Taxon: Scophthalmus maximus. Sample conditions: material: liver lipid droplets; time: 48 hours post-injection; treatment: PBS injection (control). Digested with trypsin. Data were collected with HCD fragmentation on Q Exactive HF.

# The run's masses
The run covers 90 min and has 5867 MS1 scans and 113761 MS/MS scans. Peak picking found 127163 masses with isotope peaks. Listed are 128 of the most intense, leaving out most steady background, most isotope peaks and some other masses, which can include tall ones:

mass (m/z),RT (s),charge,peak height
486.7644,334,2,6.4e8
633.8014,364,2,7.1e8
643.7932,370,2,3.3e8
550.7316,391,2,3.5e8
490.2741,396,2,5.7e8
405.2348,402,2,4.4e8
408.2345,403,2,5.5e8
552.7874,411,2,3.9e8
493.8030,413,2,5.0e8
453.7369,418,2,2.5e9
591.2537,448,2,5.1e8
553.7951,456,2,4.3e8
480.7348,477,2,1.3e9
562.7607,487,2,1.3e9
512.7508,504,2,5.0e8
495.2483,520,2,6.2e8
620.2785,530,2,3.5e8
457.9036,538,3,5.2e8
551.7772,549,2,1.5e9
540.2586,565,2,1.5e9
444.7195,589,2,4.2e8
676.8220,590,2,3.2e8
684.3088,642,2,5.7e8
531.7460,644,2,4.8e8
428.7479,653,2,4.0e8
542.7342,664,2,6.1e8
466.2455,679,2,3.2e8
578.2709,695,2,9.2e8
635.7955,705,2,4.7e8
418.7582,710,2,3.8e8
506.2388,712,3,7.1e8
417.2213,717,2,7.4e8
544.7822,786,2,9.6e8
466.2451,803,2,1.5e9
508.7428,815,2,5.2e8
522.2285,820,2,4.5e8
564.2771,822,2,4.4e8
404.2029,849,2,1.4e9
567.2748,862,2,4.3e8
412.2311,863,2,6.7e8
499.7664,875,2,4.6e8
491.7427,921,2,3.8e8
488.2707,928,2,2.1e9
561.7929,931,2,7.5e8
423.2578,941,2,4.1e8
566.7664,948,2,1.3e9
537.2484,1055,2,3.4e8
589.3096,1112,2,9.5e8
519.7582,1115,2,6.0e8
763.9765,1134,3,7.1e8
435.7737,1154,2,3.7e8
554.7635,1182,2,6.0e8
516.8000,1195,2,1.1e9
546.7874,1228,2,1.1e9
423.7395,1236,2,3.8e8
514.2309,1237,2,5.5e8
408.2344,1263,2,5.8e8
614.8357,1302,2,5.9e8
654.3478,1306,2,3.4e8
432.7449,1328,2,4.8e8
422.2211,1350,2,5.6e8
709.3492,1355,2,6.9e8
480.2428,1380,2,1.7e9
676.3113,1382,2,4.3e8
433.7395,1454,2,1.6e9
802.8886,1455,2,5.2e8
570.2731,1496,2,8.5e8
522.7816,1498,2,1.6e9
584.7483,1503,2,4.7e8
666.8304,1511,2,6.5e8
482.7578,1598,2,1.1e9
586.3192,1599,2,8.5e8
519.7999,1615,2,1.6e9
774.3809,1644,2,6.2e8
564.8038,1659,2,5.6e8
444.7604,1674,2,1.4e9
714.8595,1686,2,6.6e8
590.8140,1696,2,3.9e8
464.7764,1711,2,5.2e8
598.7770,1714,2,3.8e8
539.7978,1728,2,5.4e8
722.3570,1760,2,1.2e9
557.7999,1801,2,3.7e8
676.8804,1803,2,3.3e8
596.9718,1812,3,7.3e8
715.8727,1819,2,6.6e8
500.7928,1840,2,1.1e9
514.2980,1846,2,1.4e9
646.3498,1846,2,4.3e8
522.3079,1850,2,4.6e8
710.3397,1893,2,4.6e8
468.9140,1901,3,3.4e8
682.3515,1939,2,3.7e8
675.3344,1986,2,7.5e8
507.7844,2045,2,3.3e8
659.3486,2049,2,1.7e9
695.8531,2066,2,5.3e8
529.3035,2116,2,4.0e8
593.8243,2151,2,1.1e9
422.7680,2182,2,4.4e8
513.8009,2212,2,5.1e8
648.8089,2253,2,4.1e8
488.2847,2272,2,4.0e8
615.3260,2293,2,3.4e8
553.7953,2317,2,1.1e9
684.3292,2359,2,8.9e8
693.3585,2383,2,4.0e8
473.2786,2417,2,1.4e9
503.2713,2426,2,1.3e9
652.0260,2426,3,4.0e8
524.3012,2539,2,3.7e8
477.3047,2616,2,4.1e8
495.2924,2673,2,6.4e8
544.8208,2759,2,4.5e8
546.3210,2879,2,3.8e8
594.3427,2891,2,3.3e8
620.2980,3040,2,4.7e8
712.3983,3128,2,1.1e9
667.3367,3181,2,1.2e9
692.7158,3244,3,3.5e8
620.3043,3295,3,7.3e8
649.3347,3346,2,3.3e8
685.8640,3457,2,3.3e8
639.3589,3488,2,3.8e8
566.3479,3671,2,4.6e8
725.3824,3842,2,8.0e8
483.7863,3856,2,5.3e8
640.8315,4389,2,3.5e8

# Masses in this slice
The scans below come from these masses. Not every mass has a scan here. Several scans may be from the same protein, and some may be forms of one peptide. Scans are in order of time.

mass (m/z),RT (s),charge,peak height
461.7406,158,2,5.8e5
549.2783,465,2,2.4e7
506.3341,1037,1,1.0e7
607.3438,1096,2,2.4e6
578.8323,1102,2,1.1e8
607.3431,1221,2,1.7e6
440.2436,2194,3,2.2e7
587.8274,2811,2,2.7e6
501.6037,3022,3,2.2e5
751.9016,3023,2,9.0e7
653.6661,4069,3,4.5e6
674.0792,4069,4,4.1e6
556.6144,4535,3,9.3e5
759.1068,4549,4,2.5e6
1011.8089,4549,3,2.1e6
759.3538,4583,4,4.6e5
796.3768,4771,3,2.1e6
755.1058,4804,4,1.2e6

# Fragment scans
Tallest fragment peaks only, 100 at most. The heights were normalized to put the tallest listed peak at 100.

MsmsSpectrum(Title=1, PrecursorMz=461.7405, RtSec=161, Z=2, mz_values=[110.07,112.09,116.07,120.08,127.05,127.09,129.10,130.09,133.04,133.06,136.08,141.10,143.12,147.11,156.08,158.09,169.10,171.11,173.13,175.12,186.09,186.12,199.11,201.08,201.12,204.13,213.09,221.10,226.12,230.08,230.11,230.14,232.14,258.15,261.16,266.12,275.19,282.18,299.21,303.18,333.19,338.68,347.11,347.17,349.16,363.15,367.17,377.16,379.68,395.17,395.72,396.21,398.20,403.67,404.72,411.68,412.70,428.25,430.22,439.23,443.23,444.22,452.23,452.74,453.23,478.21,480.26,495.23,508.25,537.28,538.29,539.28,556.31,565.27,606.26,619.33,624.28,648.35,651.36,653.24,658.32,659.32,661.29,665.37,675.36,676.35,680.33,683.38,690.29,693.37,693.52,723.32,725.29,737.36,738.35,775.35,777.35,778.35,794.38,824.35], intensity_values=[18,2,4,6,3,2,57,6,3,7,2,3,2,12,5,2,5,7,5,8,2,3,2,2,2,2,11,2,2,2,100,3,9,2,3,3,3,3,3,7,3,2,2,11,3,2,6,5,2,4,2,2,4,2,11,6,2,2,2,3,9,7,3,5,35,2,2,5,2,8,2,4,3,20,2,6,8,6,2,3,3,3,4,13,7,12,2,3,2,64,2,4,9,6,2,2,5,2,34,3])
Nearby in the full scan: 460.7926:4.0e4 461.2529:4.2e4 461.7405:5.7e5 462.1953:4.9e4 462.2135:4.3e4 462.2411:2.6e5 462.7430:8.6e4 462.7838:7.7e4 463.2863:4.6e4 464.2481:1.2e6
Proposed peptides:
* KGIEQHPN (99%)
Protein: Bifunctional UDP-N-acetylglucosamine 2-epimerase/N-acetylmannosamine kinase (SMAX5B_007359, A0A2U9BPI2)
Fragment annotation:
  133.06 y(1)
  230.11 y(2)
  367.17 y(3)
  495.23 y(4)
  624.28 y(5)
  737.36 y(6)
  794.38 y(7)
  186.12 b(2)
  299.21 b(3)
  428.25 b(4)
  556.31 b(5)
  693.37 b(6)
  395.72 b(7) 2+
  213.09 y(2)-NH3
  349.16 y(3)-H2O
  478.21 y(4)-NH3
  606.26 y(5)-H2O
  777.35 y(7)-NH3
  169.10 b(2)-NH3
  282.18 b(3)-NH3
  538.29 b(5)-H2O
  539.28 b(5)-NH3
  675.36 b(6)-H2O
  676.35 b(6)-NH3
  338.68 b(6)-NH3 2+
  665.37 a(6)
  452.74 precursor-H2O 2+
  453.23 precursor-NH3 2+
  143.12 GI-CO internal
  171.11 GI internal
  266.12 QH internal
  377.16 EQH-H2O internal
  395.17 EQH internal
  508.25 IEQH internal
  110.07 H immonium

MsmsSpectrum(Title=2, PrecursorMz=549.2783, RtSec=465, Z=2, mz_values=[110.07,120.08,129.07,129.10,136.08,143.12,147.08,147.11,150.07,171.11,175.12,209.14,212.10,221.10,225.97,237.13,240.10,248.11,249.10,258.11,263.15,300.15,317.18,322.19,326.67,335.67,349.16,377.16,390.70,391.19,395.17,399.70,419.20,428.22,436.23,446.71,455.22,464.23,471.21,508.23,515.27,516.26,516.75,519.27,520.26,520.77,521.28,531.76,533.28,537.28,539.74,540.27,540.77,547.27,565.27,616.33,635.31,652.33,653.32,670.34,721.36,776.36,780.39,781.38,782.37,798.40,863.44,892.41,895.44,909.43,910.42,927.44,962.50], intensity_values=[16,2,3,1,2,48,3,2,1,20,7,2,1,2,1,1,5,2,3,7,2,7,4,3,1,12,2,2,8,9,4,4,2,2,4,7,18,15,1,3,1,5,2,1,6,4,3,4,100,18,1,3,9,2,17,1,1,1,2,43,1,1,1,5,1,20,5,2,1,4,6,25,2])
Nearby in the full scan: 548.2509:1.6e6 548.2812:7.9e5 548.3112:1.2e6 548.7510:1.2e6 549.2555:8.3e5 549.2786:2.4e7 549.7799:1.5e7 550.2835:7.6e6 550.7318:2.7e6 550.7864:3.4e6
Proposed peptides:
* GIEQHPNFR (99%)
Protein: Bifunctional UDP-N-acetylglucosamine 2-epimerase/N-acetylmannosamine kinase (SMAX5B_007359, A0A2U9BPI2)
Fragment annotation:
  175.12 y(1)
  322.19 y(2)
  436.23 y(3)
  533.28 y(4)
  670.34 y(5)
  335.67 y(5) 2+
  798.40 y(6)
  399.70 y(6) 2+
  927.44 y(7)
  464.23 y(7) 2+
  520.77 y(8) 2+
  171.11 b(2)
  300.15 b(3)
  428.22 b(4)
  565.27 b(5)
  776.36 b(7)
  419.20 y(3)-NH3
  515.27 y(4)-H2O
  516.26 y(4)-NH3
  653.32 y(5)-NH3
  781.38 y(6)-NH3
  391.19 y(6)-NH3 2+
  909.43 y(7)-H2O
  910.42 y(7)-NH3
  455.22 y(7)-H2O 2+
  547.27 b(5)-H2O
  143.12 a(2)
  537.28 a(5)
  540.77 precursor-NH3 2+
  212.10 PN internal
  240.10 EQ-H2O internal
  258.11 EQ internal
  349.16 HPN internal
  377.16 EQH-H2O internal
  395.17 EQH internal
  110.07 H immonium
  120.08 F immonium

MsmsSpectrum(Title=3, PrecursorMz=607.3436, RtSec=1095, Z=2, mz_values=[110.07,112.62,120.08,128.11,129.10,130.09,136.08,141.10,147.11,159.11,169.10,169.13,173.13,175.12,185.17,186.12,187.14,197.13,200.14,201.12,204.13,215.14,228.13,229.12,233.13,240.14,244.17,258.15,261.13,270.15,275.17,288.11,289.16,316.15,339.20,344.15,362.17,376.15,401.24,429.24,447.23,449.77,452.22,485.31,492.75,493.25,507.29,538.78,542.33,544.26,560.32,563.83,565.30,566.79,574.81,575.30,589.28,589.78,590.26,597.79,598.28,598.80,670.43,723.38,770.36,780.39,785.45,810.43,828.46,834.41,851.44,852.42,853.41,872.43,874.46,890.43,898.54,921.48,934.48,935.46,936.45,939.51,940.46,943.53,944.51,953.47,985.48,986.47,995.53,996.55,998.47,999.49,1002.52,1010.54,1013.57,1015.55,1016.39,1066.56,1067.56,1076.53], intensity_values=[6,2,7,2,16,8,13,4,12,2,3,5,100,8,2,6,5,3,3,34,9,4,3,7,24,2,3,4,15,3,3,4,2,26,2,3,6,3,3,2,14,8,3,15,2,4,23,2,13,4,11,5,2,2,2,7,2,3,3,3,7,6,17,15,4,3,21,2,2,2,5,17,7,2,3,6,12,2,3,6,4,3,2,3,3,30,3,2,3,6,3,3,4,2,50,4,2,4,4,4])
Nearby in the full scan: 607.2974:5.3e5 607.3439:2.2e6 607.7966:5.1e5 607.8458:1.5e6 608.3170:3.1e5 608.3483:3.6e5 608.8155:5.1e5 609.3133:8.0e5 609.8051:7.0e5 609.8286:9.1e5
Proposed peptides:
* SIDLDK(+57.02)PLQK (70%)
Protein: Bifunctional UDP-N-acetylglucosamine 2-epimerase/N-acetylmannosamine kinase (SMAX5B_007359, A0A2U9BPI2), if the peptide is right
Fragment annotation:
  147.11 y(1)
  275.17 y(2)
  485.31 y(4)
  670.43 y(5)
  785.45 y(6)
  898.54 y(7)
  449.77 y(7) 2+
  1013.57 y(8)
  507.29 y(8) 2+
  563.83 y(9) 2+
  201.12 b(2)
  316.15 b(3)
  429.24 b(4)
  544.26 b(5)
  939.51 b(8)
  129.10 y(1)-H2O
  130.09 y(1)-NH3
  258.15 y(2)-NH3
  173.13 a(2)
  401.24 a(4)
  229.12 ID internal
  339.20 PLQ internal

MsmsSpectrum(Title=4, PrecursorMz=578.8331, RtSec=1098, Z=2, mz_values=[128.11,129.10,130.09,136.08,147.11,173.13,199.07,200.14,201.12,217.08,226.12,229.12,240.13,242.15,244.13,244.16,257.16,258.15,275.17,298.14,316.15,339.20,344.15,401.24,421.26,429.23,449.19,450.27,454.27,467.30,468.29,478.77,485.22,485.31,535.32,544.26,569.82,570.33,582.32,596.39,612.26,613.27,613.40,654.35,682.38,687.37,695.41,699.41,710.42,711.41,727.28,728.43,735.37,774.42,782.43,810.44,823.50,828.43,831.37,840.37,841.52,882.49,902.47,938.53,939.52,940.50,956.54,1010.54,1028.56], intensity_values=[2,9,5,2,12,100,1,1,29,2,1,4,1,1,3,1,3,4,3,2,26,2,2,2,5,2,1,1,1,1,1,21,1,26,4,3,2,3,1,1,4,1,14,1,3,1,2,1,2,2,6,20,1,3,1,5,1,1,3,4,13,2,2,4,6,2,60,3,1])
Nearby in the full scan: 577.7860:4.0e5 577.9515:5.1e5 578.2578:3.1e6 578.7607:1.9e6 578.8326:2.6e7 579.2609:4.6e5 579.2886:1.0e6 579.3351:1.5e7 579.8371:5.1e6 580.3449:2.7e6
Proposed peptides:
* SIDLDKPLQK (99%)
Protein: Bifunctional UDP-N-acetylglucosamine 2-epimerase/N-acetylmannosamine kinase (SMAX5B_007359, A0A2U9BPI2)
Fragment annotation:
  147.11 y(1)
  275.17 y(2)
  485.31 y(4)
  613.40 y(5)
  728.43 y(6)
  841.52 y(7)
  421.26 y(7) 2+
  956.54 y(8)
  478.77 y(8) 2+
  535.32 y(9) 2+
  201.12 b(2)
  316.15 b(3)
  429.23 b(4)
  544.26 b(5)
  882.49 b(8)
  1010.54 b(9)
  129.10 y(1)-H2O
  130.09 y(1)-NH3
  257.16 y(2)-H2O
  258.15 y(2)-NH3
  467.30 y(4)-H2O
  468.29 y(4)-NH3
  710.42 y(6)-H2O
  711.41 y(6)-NH3
  823.50 y(7)-H2O
  938.53 y(8)-H2O
  298.14 b(3)-H2O
  173.13 a(2)
  401.24 a(4)
  569.82 precursor-H2O 2+
  229.12 ID internal
  242.15 LQ internal
  244.13 DK internal
  339.20 PLQ internal
  344.15 DLD internal
  454.27 LDKP internal
Apparently also in the isolation window: ESVLDYC(+57.02)NR/2 at m/z 578.26, with b(2) 217.08, y(3) 449.19, y(4) 612.26, y(5) 727.28, y(6) 840.37

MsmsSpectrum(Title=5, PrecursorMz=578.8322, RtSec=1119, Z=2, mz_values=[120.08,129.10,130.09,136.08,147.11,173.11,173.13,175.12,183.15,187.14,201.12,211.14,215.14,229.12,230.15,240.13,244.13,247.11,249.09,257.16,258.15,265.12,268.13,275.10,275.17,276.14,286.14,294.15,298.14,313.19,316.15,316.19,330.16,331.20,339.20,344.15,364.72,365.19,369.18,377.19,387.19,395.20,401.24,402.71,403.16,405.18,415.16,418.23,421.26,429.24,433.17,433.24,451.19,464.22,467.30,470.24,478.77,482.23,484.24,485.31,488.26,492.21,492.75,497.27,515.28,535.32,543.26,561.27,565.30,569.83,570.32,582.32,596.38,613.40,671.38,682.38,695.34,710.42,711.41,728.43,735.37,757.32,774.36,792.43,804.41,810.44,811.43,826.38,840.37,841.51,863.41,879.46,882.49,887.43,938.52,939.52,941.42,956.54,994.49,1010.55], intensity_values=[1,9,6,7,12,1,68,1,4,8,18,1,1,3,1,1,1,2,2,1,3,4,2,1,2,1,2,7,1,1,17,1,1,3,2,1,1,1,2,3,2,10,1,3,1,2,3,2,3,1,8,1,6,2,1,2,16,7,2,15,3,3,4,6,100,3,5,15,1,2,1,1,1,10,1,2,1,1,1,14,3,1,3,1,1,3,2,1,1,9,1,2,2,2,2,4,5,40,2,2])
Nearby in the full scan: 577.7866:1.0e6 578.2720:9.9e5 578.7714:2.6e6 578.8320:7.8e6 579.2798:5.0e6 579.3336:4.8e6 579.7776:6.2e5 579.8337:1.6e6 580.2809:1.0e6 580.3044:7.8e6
Same precursor as scan 4 and at about the same time. Shared peaks include scan 4's y(4), y(5), y(6), y(7), y(7) 2+, y(8), y(8) 2+ and y(9) 2+.
Proposed peptides:
* SIDLDKPLQK (99%)
Protein: Bifunctional UDP-N-acetylglucosamine 2-epimerase/N-acetylmannosamine kinase (SMAX5B_007359, A0A2U9BPI2)
Fragment annotation:
  147.11 y(1)
  275.17 y(2)
  485.31 y(4)
  613.40 y(5)
  728.43 y(6)
  364.72 y(6) 2+
  841.51 y(7)
  421.26 y(7) 2+
  956.54 y(8)
  478.77 y(8) 2+
  535.32 y(9) 2+
  201.12 b(2)
  316.15 b(3)
  882.49 b(8)
  1010.55 b(9)
  129.10 y(1)-H2O
  130.09 y(1)-NH3
  257.16 y(2)-H2O
  258.15 y(2)-NH3
  467.30 y(4)-H2O
  596.38 y(5)-NH3
  710.42 y(6)-H2O
  711.41 y(6)-NH3
  938.52 y(8)-H2O
  939.52 y(8)-NH3
  298.14 b(3)-H2O
  173.13 a(2)
  569.83 precursor-H2O 2+
  570.32 precursor-NH3 2+
  183.15 PL-CO internal
  211.14 PL internal
  229.12 ID internal
  244.13 DK internal
  339.20 PLQ internal
  344.15 DLD internal

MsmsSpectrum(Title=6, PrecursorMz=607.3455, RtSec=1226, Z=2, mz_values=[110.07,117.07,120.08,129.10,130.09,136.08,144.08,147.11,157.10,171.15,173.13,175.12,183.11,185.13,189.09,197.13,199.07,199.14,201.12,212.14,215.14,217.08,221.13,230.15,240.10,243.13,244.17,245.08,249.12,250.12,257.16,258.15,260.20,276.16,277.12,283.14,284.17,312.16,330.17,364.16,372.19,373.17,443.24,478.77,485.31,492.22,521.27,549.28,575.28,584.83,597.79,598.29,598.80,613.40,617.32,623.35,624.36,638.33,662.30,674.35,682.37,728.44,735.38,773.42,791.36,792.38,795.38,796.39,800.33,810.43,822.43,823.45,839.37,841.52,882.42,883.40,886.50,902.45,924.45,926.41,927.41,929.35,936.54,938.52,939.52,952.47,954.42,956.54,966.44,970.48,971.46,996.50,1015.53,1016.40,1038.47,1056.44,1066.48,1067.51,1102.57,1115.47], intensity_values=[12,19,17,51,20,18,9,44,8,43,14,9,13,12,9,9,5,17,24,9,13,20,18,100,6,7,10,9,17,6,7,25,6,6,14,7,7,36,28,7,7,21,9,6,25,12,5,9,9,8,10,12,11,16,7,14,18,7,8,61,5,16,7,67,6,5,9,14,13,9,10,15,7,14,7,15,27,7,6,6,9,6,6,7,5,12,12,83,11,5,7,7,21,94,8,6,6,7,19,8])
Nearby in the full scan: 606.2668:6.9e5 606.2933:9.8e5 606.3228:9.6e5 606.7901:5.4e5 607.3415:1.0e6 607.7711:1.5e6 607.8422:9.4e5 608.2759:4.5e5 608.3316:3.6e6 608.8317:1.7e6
Proposed peptides:
* (+57.02)-SIDLDKPLQK (45%)
Protein: Bifunctional UDP-N-acetylglucosamine 2-epimerase/N-acetylmannosamine kinase (SMAX5B_007359, A0A2U9BPI2), if the peptide is right
Fragment annotation:
  147.11 y(1)
  485.31 y(4)
  613.40 y(5)
  728.44 y(6)
  841.52 y(7)
  956.54 y(8)
  478.77 y(8) 2+
  258.15 b(2)
  373.17 b(3)
  939.52 b(8)
  129.10 y(1)-H2O
  130.09 y(1)-NH3
  257.16 y(2)-H2O
  938.52 y(8)-H2O
  117.07 a(1)
  230.15 a(2)

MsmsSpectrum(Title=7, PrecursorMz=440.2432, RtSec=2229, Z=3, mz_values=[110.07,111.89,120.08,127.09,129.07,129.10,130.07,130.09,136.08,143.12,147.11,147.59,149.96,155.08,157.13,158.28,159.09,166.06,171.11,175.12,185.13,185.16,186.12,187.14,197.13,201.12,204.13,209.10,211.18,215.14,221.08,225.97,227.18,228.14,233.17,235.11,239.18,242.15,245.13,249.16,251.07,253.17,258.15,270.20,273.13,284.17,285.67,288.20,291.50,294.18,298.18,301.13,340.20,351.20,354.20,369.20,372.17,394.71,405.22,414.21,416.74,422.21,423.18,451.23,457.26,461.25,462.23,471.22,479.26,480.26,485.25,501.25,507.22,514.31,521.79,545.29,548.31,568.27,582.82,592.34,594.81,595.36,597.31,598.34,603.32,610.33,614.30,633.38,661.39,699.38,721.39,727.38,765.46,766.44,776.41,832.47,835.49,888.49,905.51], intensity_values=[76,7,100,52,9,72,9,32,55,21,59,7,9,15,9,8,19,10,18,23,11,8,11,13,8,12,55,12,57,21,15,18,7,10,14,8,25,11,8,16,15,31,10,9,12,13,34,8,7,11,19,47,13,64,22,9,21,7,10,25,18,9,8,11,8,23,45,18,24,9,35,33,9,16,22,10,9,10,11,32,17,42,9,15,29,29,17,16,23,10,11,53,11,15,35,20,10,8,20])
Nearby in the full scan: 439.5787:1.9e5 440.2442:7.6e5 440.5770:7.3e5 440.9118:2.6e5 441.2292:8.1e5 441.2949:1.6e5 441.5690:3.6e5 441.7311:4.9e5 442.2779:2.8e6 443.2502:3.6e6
Proposed peptides:
* IYHALELQFGK (99%)
Protein: Bifunctional UDP-N-acetylglucosamine 2-epimerase/N-acetylmannosamine kinase (SMAX5B_007359, A0A2U9BPI2)
Fragment annotation:
  147.11 y(1)
  204.13 y(2)
  351.20 y(3)
  479.26 y(4)
  592.34 y(5)
  721.39 y(6)
  905.51 y(8)
  521.79 y(9) 2+
  603.32 y(10) 2+
  414.21 b(3)
  485.25 b(4)
  598.34 b(5)
  727.38 b(6)
  129.10 y(1)-H2O
  130.09 y(1)-NH3
  186.12 y(2)-H2O
  461.25 y(4)-H2O
  462.23 y(4)-NH3
  888.49 y(8)-NH3
  594.81 y(10)-NH3 2+
  249.16 a(2)
  457.26 a(4)
  372.17 YHA internal
  451.23 HALE internal
  110.07 H immonium
  120.08 F immonium
  136.08 Y immonium

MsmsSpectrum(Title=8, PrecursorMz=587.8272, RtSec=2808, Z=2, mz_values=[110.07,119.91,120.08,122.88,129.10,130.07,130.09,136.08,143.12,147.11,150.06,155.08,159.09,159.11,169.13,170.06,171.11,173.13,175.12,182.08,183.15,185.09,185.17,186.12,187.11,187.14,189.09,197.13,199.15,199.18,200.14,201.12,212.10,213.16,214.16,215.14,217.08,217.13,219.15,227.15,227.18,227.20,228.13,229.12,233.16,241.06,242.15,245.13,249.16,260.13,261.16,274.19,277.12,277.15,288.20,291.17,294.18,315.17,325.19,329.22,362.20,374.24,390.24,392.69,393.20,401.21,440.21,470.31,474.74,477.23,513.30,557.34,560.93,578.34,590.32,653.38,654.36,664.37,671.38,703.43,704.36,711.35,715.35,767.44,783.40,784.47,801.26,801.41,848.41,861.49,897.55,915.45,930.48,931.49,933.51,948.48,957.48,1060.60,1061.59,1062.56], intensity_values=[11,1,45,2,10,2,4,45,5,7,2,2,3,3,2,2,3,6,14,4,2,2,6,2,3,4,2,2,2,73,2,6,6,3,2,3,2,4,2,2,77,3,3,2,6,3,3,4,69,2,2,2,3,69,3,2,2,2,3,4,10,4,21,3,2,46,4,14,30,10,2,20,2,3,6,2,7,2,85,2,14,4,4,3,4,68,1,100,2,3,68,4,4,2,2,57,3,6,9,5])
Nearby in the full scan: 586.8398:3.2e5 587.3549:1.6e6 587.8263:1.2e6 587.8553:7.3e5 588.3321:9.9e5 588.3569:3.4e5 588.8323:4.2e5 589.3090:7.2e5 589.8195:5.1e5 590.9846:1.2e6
Proposed peptides:
* ILFPNIDAGSK (99%)
Protein: Bifunctional UDP-N-acetylglucosamine 2-epimerase/N-acetylmannosamine kinase (SMAX5B_007359, A0A2U9BPI2)
Fragment annotation:
  147.11 y(1)
  291.17 y(3)
  362.20 y(4)
  477.23 y(5)
  590.32 y(6)
  704.36 y(7)
  801.41 y(8)
  401.21 y(8) 2+
  948.48 y(9)
  474.74 y(9) 2+
  227.18 b(2)
  374.24 b(3)
  129.10 y(1)-H2O
  130.09 y(1)-NH3
  783.40 y(8)-H2O
  392.69 y(8)-NH3 2+
  930.48 y(9)-H2O
  199.18 a(2)
  200.14 NI-CO internal
  201.12 ID-CO internal
  212.10 PN internal
  217.13 FP-CO internal
  228.13 NI internal
  229.12 ID internal
  233.16 LF-CO internal
  245.13 FP internal
  261.16 LF internal
  440.21 PNID internal
  120.08 F immonium

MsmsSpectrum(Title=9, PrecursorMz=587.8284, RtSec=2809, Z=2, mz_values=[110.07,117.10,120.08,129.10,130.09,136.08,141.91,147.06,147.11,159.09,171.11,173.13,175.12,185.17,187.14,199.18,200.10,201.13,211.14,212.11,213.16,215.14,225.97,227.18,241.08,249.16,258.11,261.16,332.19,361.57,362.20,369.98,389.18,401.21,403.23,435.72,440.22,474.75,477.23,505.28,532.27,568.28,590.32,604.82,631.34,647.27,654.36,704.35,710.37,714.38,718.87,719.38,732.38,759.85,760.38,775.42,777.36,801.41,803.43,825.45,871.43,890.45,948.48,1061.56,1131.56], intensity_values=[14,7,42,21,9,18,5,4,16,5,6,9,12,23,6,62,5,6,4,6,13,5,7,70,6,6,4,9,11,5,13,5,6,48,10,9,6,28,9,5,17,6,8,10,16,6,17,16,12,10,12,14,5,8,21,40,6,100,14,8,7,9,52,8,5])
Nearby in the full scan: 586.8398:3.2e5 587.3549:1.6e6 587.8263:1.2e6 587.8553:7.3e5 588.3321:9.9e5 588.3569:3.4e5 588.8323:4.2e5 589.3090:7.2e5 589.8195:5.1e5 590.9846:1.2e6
The same precursor as scan 8 and at about the same time. Shared peaks include that scan's y(4), y(5), y(6), y(7), y(8), y(8) 2+, y(9) and y(9) 2+.
Proposed peptides:
* ILFPNIDAGSK (99%)
Protein: Bifunctional UDP-N-acetylglucosamine 2-epimerase/N-acetylmannosamine kinase (SMAX5B_007359, A0A2U9BPI2)
Fragment annotation:
  147.11 y(1)
  362.20 y(4)
  477.23 y(5)
  590.32 y(6)
  704.35 y(7)
  801.41 y(8)
  401.21 y(8) 2+
  948.48 y(9)
  474.75 y(9) 2+
  1061.56 y(10)
  227.18 b(2)
  129.10 y(1)-H2O
  130.09 y(1)-NH3
  199.18 a(2)
  212.11 PN internal
  261.16 LF internal
  440.22 PNID internal
  120.08 F immonium

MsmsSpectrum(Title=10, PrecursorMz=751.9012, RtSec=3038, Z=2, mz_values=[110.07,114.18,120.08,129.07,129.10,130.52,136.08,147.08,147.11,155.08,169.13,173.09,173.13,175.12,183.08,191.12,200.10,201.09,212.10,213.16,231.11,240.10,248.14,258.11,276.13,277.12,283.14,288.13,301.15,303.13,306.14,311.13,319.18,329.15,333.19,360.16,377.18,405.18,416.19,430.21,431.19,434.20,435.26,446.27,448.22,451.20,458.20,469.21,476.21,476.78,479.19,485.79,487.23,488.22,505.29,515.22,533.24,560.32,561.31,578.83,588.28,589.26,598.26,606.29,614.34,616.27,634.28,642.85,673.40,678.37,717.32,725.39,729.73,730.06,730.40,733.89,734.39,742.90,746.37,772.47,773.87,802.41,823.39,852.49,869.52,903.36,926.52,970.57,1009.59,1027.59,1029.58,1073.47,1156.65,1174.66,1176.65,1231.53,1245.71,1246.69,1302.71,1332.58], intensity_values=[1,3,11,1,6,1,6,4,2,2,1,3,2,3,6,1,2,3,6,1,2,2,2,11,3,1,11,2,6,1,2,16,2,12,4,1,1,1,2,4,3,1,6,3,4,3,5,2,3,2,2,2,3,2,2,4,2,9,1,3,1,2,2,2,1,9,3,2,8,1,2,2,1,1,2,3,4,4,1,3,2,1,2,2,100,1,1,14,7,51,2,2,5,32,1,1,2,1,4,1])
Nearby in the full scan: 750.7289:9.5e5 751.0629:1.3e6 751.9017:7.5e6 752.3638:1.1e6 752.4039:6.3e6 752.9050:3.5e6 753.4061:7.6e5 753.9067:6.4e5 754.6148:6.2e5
Proposed peptides:
* EAGAFGTPVINLGTR (99%)
Protein: Bifunctional UDP-N-acetylglucosamine 2-epimerase/N-acetylmannosamine kinase (SMAX5B_007359, A0A2U9BPI2)
Fragment annotation:
  175.12 y(1)
  333.19 y(3)
  446.27 y(4)
  560.32 y(5)
  673.40 y(6)
  772.47 y(7)
  869.52 y(8)
  435.26 y(8) 2+
  970.57 y(9)
  485.79 y(9) 2+
  1027.59 y(10)
  1174.66 y(11)
  1302.71 y(13)
  201.09 b(2)
  258.11 b(3)
  329.15 b(4)
  476.21 b(5)
  533.24 b(6)
  852.49 y(8)-NH3
  476.78 y(9)-H2O 2+
  1009.59 y(10)-H2O
  505.29 y(10)-H2O 2+
  1156.65 y(11)-H2O
  578.83 y(11)-H2O 2+
  614.34 y(12)-H2O 2+
  642.85 y(13)-H2O 2+
  678.37 y(14)-H2O 2+
  183.08 b(2)-H2O
  240.10 b(3)-H2O
  311.13 b(4)-H2O
  458.20 b(5)-H2O
  515.22 b(6)-H2O
  616.27 b(7)-H2O
  173.09 a(2)
  301.15 a(4)
  448.22 a(5)
  742.90 precursor-H2O 2+
  129.07 AG internal
  200.10 AGA internal
  213.16 VI internal
  288.13 FGT-H2O internal
  306.14 FGT internal
  377.18 AFGT internal
  120.08 F immonium
Apparently also in the isolation window: QFGYIVLTTSAGIM(+15.99)DHEEAR/3 at m/z 752.03, with b(2) 276.13, y(7) 903.36, y(9) 1073.47, y(11) 1231.53, y(12) 1332.58

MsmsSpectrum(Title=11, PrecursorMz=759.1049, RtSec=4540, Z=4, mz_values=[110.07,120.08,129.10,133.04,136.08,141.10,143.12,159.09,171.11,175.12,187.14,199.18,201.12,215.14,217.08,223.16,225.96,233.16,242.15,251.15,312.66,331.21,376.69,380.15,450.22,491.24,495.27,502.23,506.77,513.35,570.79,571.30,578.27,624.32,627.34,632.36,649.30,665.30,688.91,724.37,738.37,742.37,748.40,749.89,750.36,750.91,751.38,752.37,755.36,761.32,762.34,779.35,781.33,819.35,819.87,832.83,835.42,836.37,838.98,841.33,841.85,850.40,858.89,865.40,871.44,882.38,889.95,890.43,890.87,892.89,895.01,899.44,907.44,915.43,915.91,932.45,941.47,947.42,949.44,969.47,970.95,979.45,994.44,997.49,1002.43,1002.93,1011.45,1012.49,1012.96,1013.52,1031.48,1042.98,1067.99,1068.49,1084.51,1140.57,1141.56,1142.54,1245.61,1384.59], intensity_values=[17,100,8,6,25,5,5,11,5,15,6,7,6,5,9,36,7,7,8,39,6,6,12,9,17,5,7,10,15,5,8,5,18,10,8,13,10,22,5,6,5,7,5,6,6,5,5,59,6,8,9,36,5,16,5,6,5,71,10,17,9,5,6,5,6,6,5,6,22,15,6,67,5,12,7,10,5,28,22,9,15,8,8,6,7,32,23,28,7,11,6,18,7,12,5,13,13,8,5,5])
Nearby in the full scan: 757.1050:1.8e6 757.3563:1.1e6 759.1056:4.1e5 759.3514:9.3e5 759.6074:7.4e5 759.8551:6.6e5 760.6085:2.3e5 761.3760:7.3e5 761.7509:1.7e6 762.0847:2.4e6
Proposed peptides:
* HIPFEQFIQLVC(+57.02)HAGC(+57.02)M(+15.99)IGNSSC(+57.02)GVR (99%)
Protein: Bifunctional UDP-N-acetylglucosamine 2-epimerase/N-acetylmannosamine kinase (SMAX5B_007359, A0A2U9BPI2)
Fragment annotation:
  175.12 y(1)
  331.21 y(3)
  491.24 y(4)
  578.27 y(5)
  665.30 y(6)
  779.35 y(7)
  836.37 y(8)
  949.44 y(9)
  1384.59 y(13)
  761.32 y(14) 2+
  841.33 y(15) 2+
  890.87 y(16) 2+
  947.42 y(17) 2+
  1011.45 y(18) 2+
  1067.99 y(19) 2+
  251.15 b(2)
  495.27 b(4)
  624.32 b(5)
  312.66 b(5) 2+
  752.37 b(6)
  376.69 b(6) 2+
  899.44 b(7)
  450.22 b(7) 2+
  506.77 b(8) 2+
  1140.57 b(9)
  570.79 b(9) 2+
  627.34 b(10) 2+
  969.47 b(16) 2+
  1042.98 b(17) 2+
  819.35 y(8)-NH3
  832.83 y(15)-NH3 2+
  979.45 y(18)-CH4SO 2+
  1002.43 y(18)-H2O 2+
  1002.93 y(18)-NH3 2+
  223.16 a(2)
  871.44 a(7)
  143.12 IG-CO internal
  171.11 IG internal
  242.15 IQ internal
  649.30 PFEQF internal
  110.07 H immonium
  120.08 F immonium
  133.04 C(cam) immonium
  1068.49 y(19) 2+ M+1

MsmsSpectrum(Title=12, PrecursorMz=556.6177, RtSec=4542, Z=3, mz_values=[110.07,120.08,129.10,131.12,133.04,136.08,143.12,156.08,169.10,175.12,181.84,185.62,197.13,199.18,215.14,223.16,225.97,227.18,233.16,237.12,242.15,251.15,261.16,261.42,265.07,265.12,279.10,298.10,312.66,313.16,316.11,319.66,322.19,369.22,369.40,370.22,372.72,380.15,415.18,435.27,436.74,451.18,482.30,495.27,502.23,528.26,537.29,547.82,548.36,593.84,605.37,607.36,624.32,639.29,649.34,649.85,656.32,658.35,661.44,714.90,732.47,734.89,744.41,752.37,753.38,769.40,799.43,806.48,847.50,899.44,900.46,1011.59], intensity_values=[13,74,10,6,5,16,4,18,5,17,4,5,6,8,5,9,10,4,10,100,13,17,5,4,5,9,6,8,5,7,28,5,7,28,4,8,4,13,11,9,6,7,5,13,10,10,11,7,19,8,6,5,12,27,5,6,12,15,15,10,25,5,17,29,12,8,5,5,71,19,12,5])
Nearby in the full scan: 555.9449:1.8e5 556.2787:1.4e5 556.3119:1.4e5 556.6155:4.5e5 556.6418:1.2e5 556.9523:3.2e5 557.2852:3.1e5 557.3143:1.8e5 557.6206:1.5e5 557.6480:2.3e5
Relative to scan 11, the neutral mass is about 1365.56 Da lighter. The peaks in common include that scan's b(2), b(4), b(5), b(5) 2+, b(6) and b(7).
Proposed peptides:
* HIPFEQFIQLVC(+57.02)H (99%)
Protein: Bifunctional UDP-N-acetylglucosamine 2-epimerase/N-acetylmannosamine kinase (SMAX5B_007359, A0A2U9BPI2)
Fragment annotation:
  156.08 y(1)
  316.11 y(2)
  415.18 y(3)
  528.26 y(4)
  656.32 y(5)
  769.40 y(6)
  251.15 b(2)
  495.27 b(4)
  624.32 b(5)
  312.66 b(5) 2+
  752.37 b(6)
  899.44 b(7)
  298.10 y(2)-H2O
  639.29 y(5)-NH3
  223.16 a(2)
  502.23 PFEQ internal
  110.07 H immonium
  120.08 F immonium
  133.04 C(cam) immonium

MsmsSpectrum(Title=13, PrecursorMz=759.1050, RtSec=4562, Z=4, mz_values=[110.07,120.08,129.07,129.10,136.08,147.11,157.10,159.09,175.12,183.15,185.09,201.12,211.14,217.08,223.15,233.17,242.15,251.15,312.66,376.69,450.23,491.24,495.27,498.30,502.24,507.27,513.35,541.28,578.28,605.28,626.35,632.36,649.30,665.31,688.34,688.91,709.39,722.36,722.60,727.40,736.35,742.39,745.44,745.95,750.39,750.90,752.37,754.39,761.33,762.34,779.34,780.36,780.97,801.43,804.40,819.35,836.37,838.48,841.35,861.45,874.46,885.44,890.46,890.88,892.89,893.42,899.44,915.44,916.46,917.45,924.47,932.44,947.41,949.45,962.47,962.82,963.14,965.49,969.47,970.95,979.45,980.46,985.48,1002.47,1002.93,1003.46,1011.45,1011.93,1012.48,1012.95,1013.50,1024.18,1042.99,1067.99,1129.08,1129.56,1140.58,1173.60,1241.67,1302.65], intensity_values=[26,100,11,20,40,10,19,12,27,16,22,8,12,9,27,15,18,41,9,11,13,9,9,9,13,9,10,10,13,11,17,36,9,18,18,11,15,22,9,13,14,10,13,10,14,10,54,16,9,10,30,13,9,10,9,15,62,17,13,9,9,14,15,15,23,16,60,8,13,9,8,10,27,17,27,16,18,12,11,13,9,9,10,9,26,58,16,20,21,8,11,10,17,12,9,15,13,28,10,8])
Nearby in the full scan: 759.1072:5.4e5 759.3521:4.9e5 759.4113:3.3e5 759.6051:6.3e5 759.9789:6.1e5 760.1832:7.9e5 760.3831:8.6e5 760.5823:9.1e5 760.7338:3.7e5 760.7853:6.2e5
Same precursor as scan 11 and at about the same time. The peaks in common include that scan's y(8), y(9), y(14) 2+, y(15) 2+, y(16) 2+, y(17) 2+, y(18) 2+ and y(19) 2+.
Proposed peptides:
* HIPFEQFIQLVC(+57.02)HAGC(+57.02)M(+15.99)IGNSSC(+57.02)GVR (99%)
Protein: Bifunctional UDP-N-acetylglucosamine 2-epimerase/N-acetylmannosamine kinase (SMAX5B_007359, A0A2U9BPI2)
Fragment annotation:
  175.12 y(1)
  491.24 y(4)
  578.28 y(5)
  665.31 y(6)
  779.34 y(7)
  836.37 y(8)
  949.45 y(9)
  761.33 y(14) 2+
  841.35 y(15) 2+
  890.88 y(16) 2+
  947.41 y(17) 2+
  1011.45 y(18) 2+
  1067.99 y(19) 2+
  251.15 b(2)
  495.27 b(4)
  312.66 b(5) 2+
  752.37 b(6)
  376.69 b(6) 2+
  899.44 b(7)
  450.23 b(7) 2+
  1140.58 b(9)
  969.47 b(16) 2+
  1042.99 b(17) 2+
  819.35 y(8)-NH3
  932.44 y(9)-NH3
  979.45 y(18)-CH4SO 2+
  1002.93 y(18)-NH3 2+
  223.15 a(2)
  129.07 AG internal
  129.10 GV-CO internal
  157.10 GV internal
  183.15 IP-CO internal
  211.14 IP internal
  242.15 IQ internal
  649.30 PFEQF internal
  110.07 H immonium
  120.08 F immonium

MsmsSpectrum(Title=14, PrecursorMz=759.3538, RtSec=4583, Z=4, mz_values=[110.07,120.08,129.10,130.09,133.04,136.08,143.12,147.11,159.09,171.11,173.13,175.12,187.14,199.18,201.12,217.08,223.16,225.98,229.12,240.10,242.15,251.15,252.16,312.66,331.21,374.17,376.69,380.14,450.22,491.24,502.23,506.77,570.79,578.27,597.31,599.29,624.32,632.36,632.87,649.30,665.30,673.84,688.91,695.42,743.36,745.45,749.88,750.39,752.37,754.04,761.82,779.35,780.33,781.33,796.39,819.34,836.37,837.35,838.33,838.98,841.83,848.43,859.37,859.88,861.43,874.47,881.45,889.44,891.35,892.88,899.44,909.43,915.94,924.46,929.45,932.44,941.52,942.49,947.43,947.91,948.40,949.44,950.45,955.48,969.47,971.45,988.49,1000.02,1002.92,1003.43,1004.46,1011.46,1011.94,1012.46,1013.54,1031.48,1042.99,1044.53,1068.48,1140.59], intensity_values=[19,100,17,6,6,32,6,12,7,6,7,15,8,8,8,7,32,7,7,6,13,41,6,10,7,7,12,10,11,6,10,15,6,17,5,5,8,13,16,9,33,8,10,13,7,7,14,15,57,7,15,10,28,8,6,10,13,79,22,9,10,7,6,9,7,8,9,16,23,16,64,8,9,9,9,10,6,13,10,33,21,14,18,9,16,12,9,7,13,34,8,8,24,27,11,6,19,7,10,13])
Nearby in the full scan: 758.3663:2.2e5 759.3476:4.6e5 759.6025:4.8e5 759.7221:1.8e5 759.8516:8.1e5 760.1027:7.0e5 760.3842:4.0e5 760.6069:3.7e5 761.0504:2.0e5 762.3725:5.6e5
Relative to scan 13, the neutral mass is about 1.00 Da heavier. Recurring here: scan 13's b(7) 2+, b(9), b(16) 2+, b(17) 2+, y(1), y(4), y(5) and y(6). Shifted by that mass, divided by the ion's charge: that scan's y(7) to 780.33, y(8) to 837.35, y(9) to 950.45, y(14) 2+ to 761.82, y(15) 2+ to 841.83.
Proposed peptides:
* HIPFEQFIQLVC(+57.02)HAGC(+57.02)M(+15.99)IGN(+0.98)SSC(+57.02)GVR (98%)
Protein: Bifunctional UDP-N-acetylglucosamine 2-epimerase/N-acetylmannosamine kinase (SMAX5B_007359, A0A2U9BPI2)
Fragment annotation:
  175.12 y(1)
  331.21 y(3)
  491.24 y(4)
  578.27 y(5)
  665.30 y(6)
  780.33 y(7)
  837.35 y(8)
  950.45 y(9)
  761.82 y(14) 2+
  841.83 y(15) 2+
  891.35 y(16) 2+
  947.91 y(17) 2+
  1011.94 y(18) 2+
  1068.48 y(19) 2+
  251.15 b(2)
  624.32 b(5)
  312.66 b(5) 2+
  752.37 b(6)
  376.69 b(6) 2+
  899.44 b(7)
  450.22 b(7) 2+
  506.77 b(8) 2+
  1140.59 b(9)
  570.79 b(9) 2+
  889.44 b(15) 2+
  969.47 b(16) 2+
  1042.99 b(17) 2+
  819.34 y(8)-H2O
  932.44 y(9)-H2O
  1002.92 y(18)-H2O 2+
  1003.43 y(18)-NH3 2+
  223.16 a(2)
  143.12 IG-CO internal
  171.11 IG internal
  242.15 IQ internal
  374.17 PFE internal
  502.23 PFEQ internal
  649.30 PFEQF internal
  110.07 H immonium
  120.08 F immonium
  133.04 C(cam) immonium

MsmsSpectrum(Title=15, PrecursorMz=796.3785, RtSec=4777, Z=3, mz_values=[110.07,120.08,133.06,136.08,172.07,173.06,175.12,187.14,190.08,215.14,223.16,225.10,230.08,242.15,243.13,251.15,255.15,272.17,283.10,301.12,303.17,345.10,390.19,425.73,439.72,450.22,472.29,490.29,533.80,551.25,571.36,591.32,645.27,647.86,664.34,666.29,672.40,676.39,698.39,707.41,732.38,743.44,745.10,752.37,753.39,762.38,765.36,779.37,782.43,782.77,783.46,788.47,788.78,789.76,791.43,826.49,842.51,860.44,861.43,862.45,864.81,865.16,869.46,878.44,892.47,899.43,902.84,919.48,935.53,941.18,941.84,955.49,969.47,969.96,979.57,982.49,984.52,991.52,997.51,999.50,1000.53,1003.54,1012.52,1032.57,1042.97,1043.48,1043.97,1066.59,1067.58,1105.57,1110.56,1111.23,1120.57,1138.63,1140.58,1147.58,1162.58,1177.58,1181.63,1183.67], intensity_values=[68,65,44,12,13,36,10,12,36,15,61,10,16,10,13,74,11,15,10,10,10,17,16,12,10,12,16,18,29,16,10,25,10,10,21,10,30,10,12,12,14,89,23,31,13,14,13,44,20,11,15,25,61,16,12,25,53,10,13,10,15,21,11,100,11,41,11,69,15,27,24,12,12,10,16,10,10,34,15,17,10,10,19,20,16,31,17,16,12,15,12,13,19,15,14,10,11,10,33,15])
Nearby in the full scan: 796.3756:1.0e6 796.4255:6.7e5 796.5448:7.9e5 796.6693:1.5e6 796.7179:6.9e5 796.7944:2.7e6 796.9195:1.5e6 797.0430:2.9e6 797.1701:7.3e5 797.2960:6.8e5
Compared with scan 11, this peptide measures about 646.28 Da lighter. Recurring here: scan 11's b(2), b(6), b(7), b(7) 2+, b(9), b(16) 2+ and b(17) 2+. Moved by the same mass: that scan's y(9) to 303.17 (y(3) here).
Proposed peptides:
* HIPFEQFIQLVC(+57.02)HAGC(+57.02)M(+15.99)IGN (85%)
Protein: Bifunctional UDP-N-acetylglucosamine 2-epimerase/N-acetylmannosamine kinase (SMAX5B_007359, A0A2U9BPI2)
Fragment annotation:
  133.06 y(1)
  190.08 y(2)
  303.17 y(3)
  251.15 b(2)
  752.37 b(6)
  899.43 b(7)
  450.22 b(7) 2+
  1012.52 b(8)
  1140.58 b(9)
  969.47 b(16) 2+
  1042.97 b(17) 2+
  172.07 y(2)-H2O
  173.06 y(2)-NH3
  223.16 a(2)
  762.38 PFEQFI internal
  110.07 H immonium
  120.08 F immonium
  1043.48 b(17) 2+ M+1

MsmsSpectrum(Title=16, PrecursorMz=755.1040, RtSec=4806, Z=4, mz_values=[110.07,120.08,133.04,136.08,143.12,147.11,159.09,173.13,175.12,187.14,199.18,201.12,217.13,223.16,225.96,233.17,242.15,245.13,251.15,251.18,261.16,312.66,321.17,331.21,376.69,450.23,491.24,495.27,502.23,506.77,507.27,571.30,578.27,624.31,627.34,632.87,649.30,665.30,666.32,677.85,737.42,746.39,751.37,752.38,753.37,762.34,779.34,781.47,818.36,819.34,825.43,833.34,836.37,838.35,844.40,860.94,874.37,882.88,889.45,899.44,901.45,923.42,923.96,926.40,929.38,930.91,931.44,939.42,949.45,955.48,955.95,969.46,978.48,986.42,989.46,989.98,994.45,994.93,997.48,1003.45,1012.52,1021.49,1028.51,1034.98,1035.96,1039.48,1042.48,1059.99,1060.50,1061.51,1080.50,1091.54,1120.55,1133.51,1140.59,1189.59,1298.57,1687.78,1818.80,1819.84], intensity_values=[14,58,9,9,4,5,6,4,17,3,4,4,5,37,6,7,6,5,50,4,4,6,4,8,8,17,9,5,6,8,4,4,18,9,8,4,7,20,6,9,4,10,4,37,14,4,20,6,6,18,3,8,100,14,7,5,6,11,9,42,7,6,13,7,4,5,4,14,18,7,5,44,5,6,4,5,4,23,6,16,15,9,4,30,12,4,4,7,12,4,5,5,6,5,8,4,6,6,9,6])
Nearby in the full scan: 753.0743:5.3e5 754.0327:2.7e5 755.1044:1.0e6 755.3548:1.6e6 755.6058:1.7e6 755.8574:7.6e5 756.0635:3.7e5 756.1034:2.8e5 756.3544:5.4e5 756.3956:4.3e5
Against scan 11, this peptide measures about 16.00 Da lighter. Recurring here: scan 11's y(1), y(3), y(4), y(5), y(6), y(7), y(8) and y(9). Moved by the same mass, divided by the ion's charge: that scan's b(17) 2+ to 1034.98, y(15) 2+ to 833.34, y(16) 2+ to 882.88, y(17) 2+ to 939.42, y(18) 2+ to 1003.45.
Proposed peptides:
* HIPFEQFIQLVC(+57.02)HAGC(+57.02)MIGNSSC(+57.02)GVR (99%)
Protein: Bifunctional UDP-N-acetylglucosamine 2-epimerase/N-acetylmannosamine kinase (SMAX5B_007359, A0A2U9BPI2)
Fragment annotation:
  175.12 y(1)
  331.21 y(3)
  491.24 y(4)
  578.27 y(5)
  665.30 y(6)
  779.34 y(7)
  836.37 y(8)
  949.45 y(9)
  1080.50 y(10)
  833.34 y(15) 2+
  882.88 y(16) 2+
  939.42 y(17) 2+
  1003.45 y(18) 2+
  1059.99 y(19) 2+
  1133.51 y(20) 2+
  251.15 b(2)
  495.27 b(4)
  624.31 b(5)
  312.66 b(5) 2+
  752.38 b(6)
  376.69 b(6) 2+
  899.44 b(7)
  450.23 b(7) 2+
  1012.52 b(8)
  506.77 b(8) 2+
  1140.59 b(9)
  627.34 b(10) 2+
  825.43 b(13) 2+
  860.94 b(14) 2+
  889.45 b(15) 2+
  969.46 b(16) 2+
  1034.98 b(17) 2+
  1091.54 b(18) 2+
  818.36 y(8)-H2O
  819.34 y(8)-NH3
  931.44 y(9)-H2O
  874.37 y(16)-NH3 2+
  930.91 y(17)-NH3 2+
  994.45 y(18)-H2O 2+
  994.93 y(18)-NH3 2+
  223.16 a(2)
  217.13 PF-CO internal
  233.17 FI-CO internal
  242.15 IQ internal
  245.13 PF internal
  261.16 FI internal
  502.23 PFEQ internal
  649.30 PFEQF internal
  110.07 H immonium
  120.08 F immonium
  133.04 C(cam) immonium
  1060.50 y(19) 2+ M+1

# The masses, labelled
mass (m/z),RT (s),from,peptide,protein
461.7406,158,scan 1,KGIEQHPN,Bifunctional UDP-N-acetylglucosamine 2-epimerase/N-acetylmannosamine kinase (A0A2U9BPI2)
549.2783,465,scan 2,GIEQHPNFR,Bifunctional UDP-N-acetylglucosamine 2-epimerase/N-acetylmannosamine kinase (A0A2U9BPI2)
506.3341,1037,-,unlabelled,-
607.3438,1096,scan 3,SIDLDK(+57.02)PLQK (uncertain),"Bifunctional UDP-N-acetylglucosamine 2-epimerase/N-acetylmannosamine kinase (A0A2U9BPI2), if the peptide is right"
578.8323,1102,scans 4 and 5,SIDLDKPLQK,Bifunctional UDP-N-acetylglucosamine 2-epimerase/N-acetylmannosamine kinase (A0A2U9BPI2)
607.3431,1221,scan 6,(+57.02)-SIDLDKPLQK (only a guess),"Bifunctional UDP-N-acetylglucosamine 2-epimerase/N-acetylmannosamine kinase (A0A2U9BPI2), if the peptide is right"
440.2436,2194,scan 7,IYHALELQFGK,Bifunctional UDP-N-acetylglucosamine 2-epimerase/N-acetylmannosamine kinase (A0A2U9BPI2)
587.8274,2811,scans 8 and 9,ILFPNIDAGSK,Bifunctional UDP-N-acetylglucosamine 2-epimerase/N-acetylmannosamine kinase (A0A2U9BPI2)
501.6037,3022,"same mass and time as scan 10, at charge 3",EAGAFGTPVINLGTR,Bifunctional UDP-N-acetylglucosamine 2-epimerase/N-acetylmannosamine kinase (A0A2U9BPI2)
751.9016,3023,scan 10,EAGAFGTPVINLGTR,Bifunctional UDP-N-acetylglucosamine 2-epimerase/N-acetylmannosamine kinase (A0A2U9BPI2)
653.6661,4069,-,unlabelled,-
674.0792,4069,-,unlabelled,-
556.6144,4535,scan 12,HIPFEQFIQLVC(+57.02)H,Bifunctional UDP-N-acetylglucosamine 2-epimerase/N-acetylmannosamine kinase (A0A2U9BPI2)
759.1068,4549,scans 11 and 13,HIPFEQFIQLVC(+57.02)HAGC(+57.02)M(+15.99)IGNSSC(+57.02)GVR,Bifunctional UDP-N-acetylglucosamine 2-epimerase/N-acetylmannosamine kinase (A0A2U9BPI2)
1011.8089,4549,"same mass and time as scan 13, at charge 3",HIPFEQFIQLVC(+57.02)HAGC(+57.02)M(+15.99)IGNSSC(+57.02)GVR,Bifunctional UDP-N-acetylglucosamine 2-epimerase/N-acetylmannosamine kinase (A0A2U9BPI2)
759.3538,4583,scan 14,HIPFEQFIQLVC(+57.02)HAGC(+57.02)M(+15.99)IGN(+0.98)SSC(+57.02)GVR,Bifunctional UDP-N-acetylglucosamine 2-epimerase/N-acetylmannosamine kinase (A0A2U9BPI2)
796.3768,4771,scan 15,HIPFEQFIQLVC(+57.02)HAGC(+57.02)M(+15.99)IGN,Bifunctional UDP-N-acetylglucosamine 2-epimerase/N-acetylmannosamine kinase (A0A2U9BPI2)
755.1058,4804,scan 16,HIPFEQFIQLVC(+57.02)HAGC(+57.02)MIGNSSC(+57.02)GVR,Bifunctional UDP-N-acetylglucosamine 2-epimerase/N-acetylmannosamine kinase (A0A2U9BPI2)

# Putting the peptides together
- Scans 1, 2, 4, 5, 7, 8, 9, 10, 11, 12, 13, 14, 15 and 16: 9 peptides of Bifunctional UDP-N-acetylglucosamine 2-epimerase/N-acetylmannosamine kinase (SMAX5B_007359, A0A2U9BPI2). These scans cover residues 298-308, 317-326, 330-370, 392-402 and 425-434 of its 1017 residues. Scans 3 and 6 may belong here too.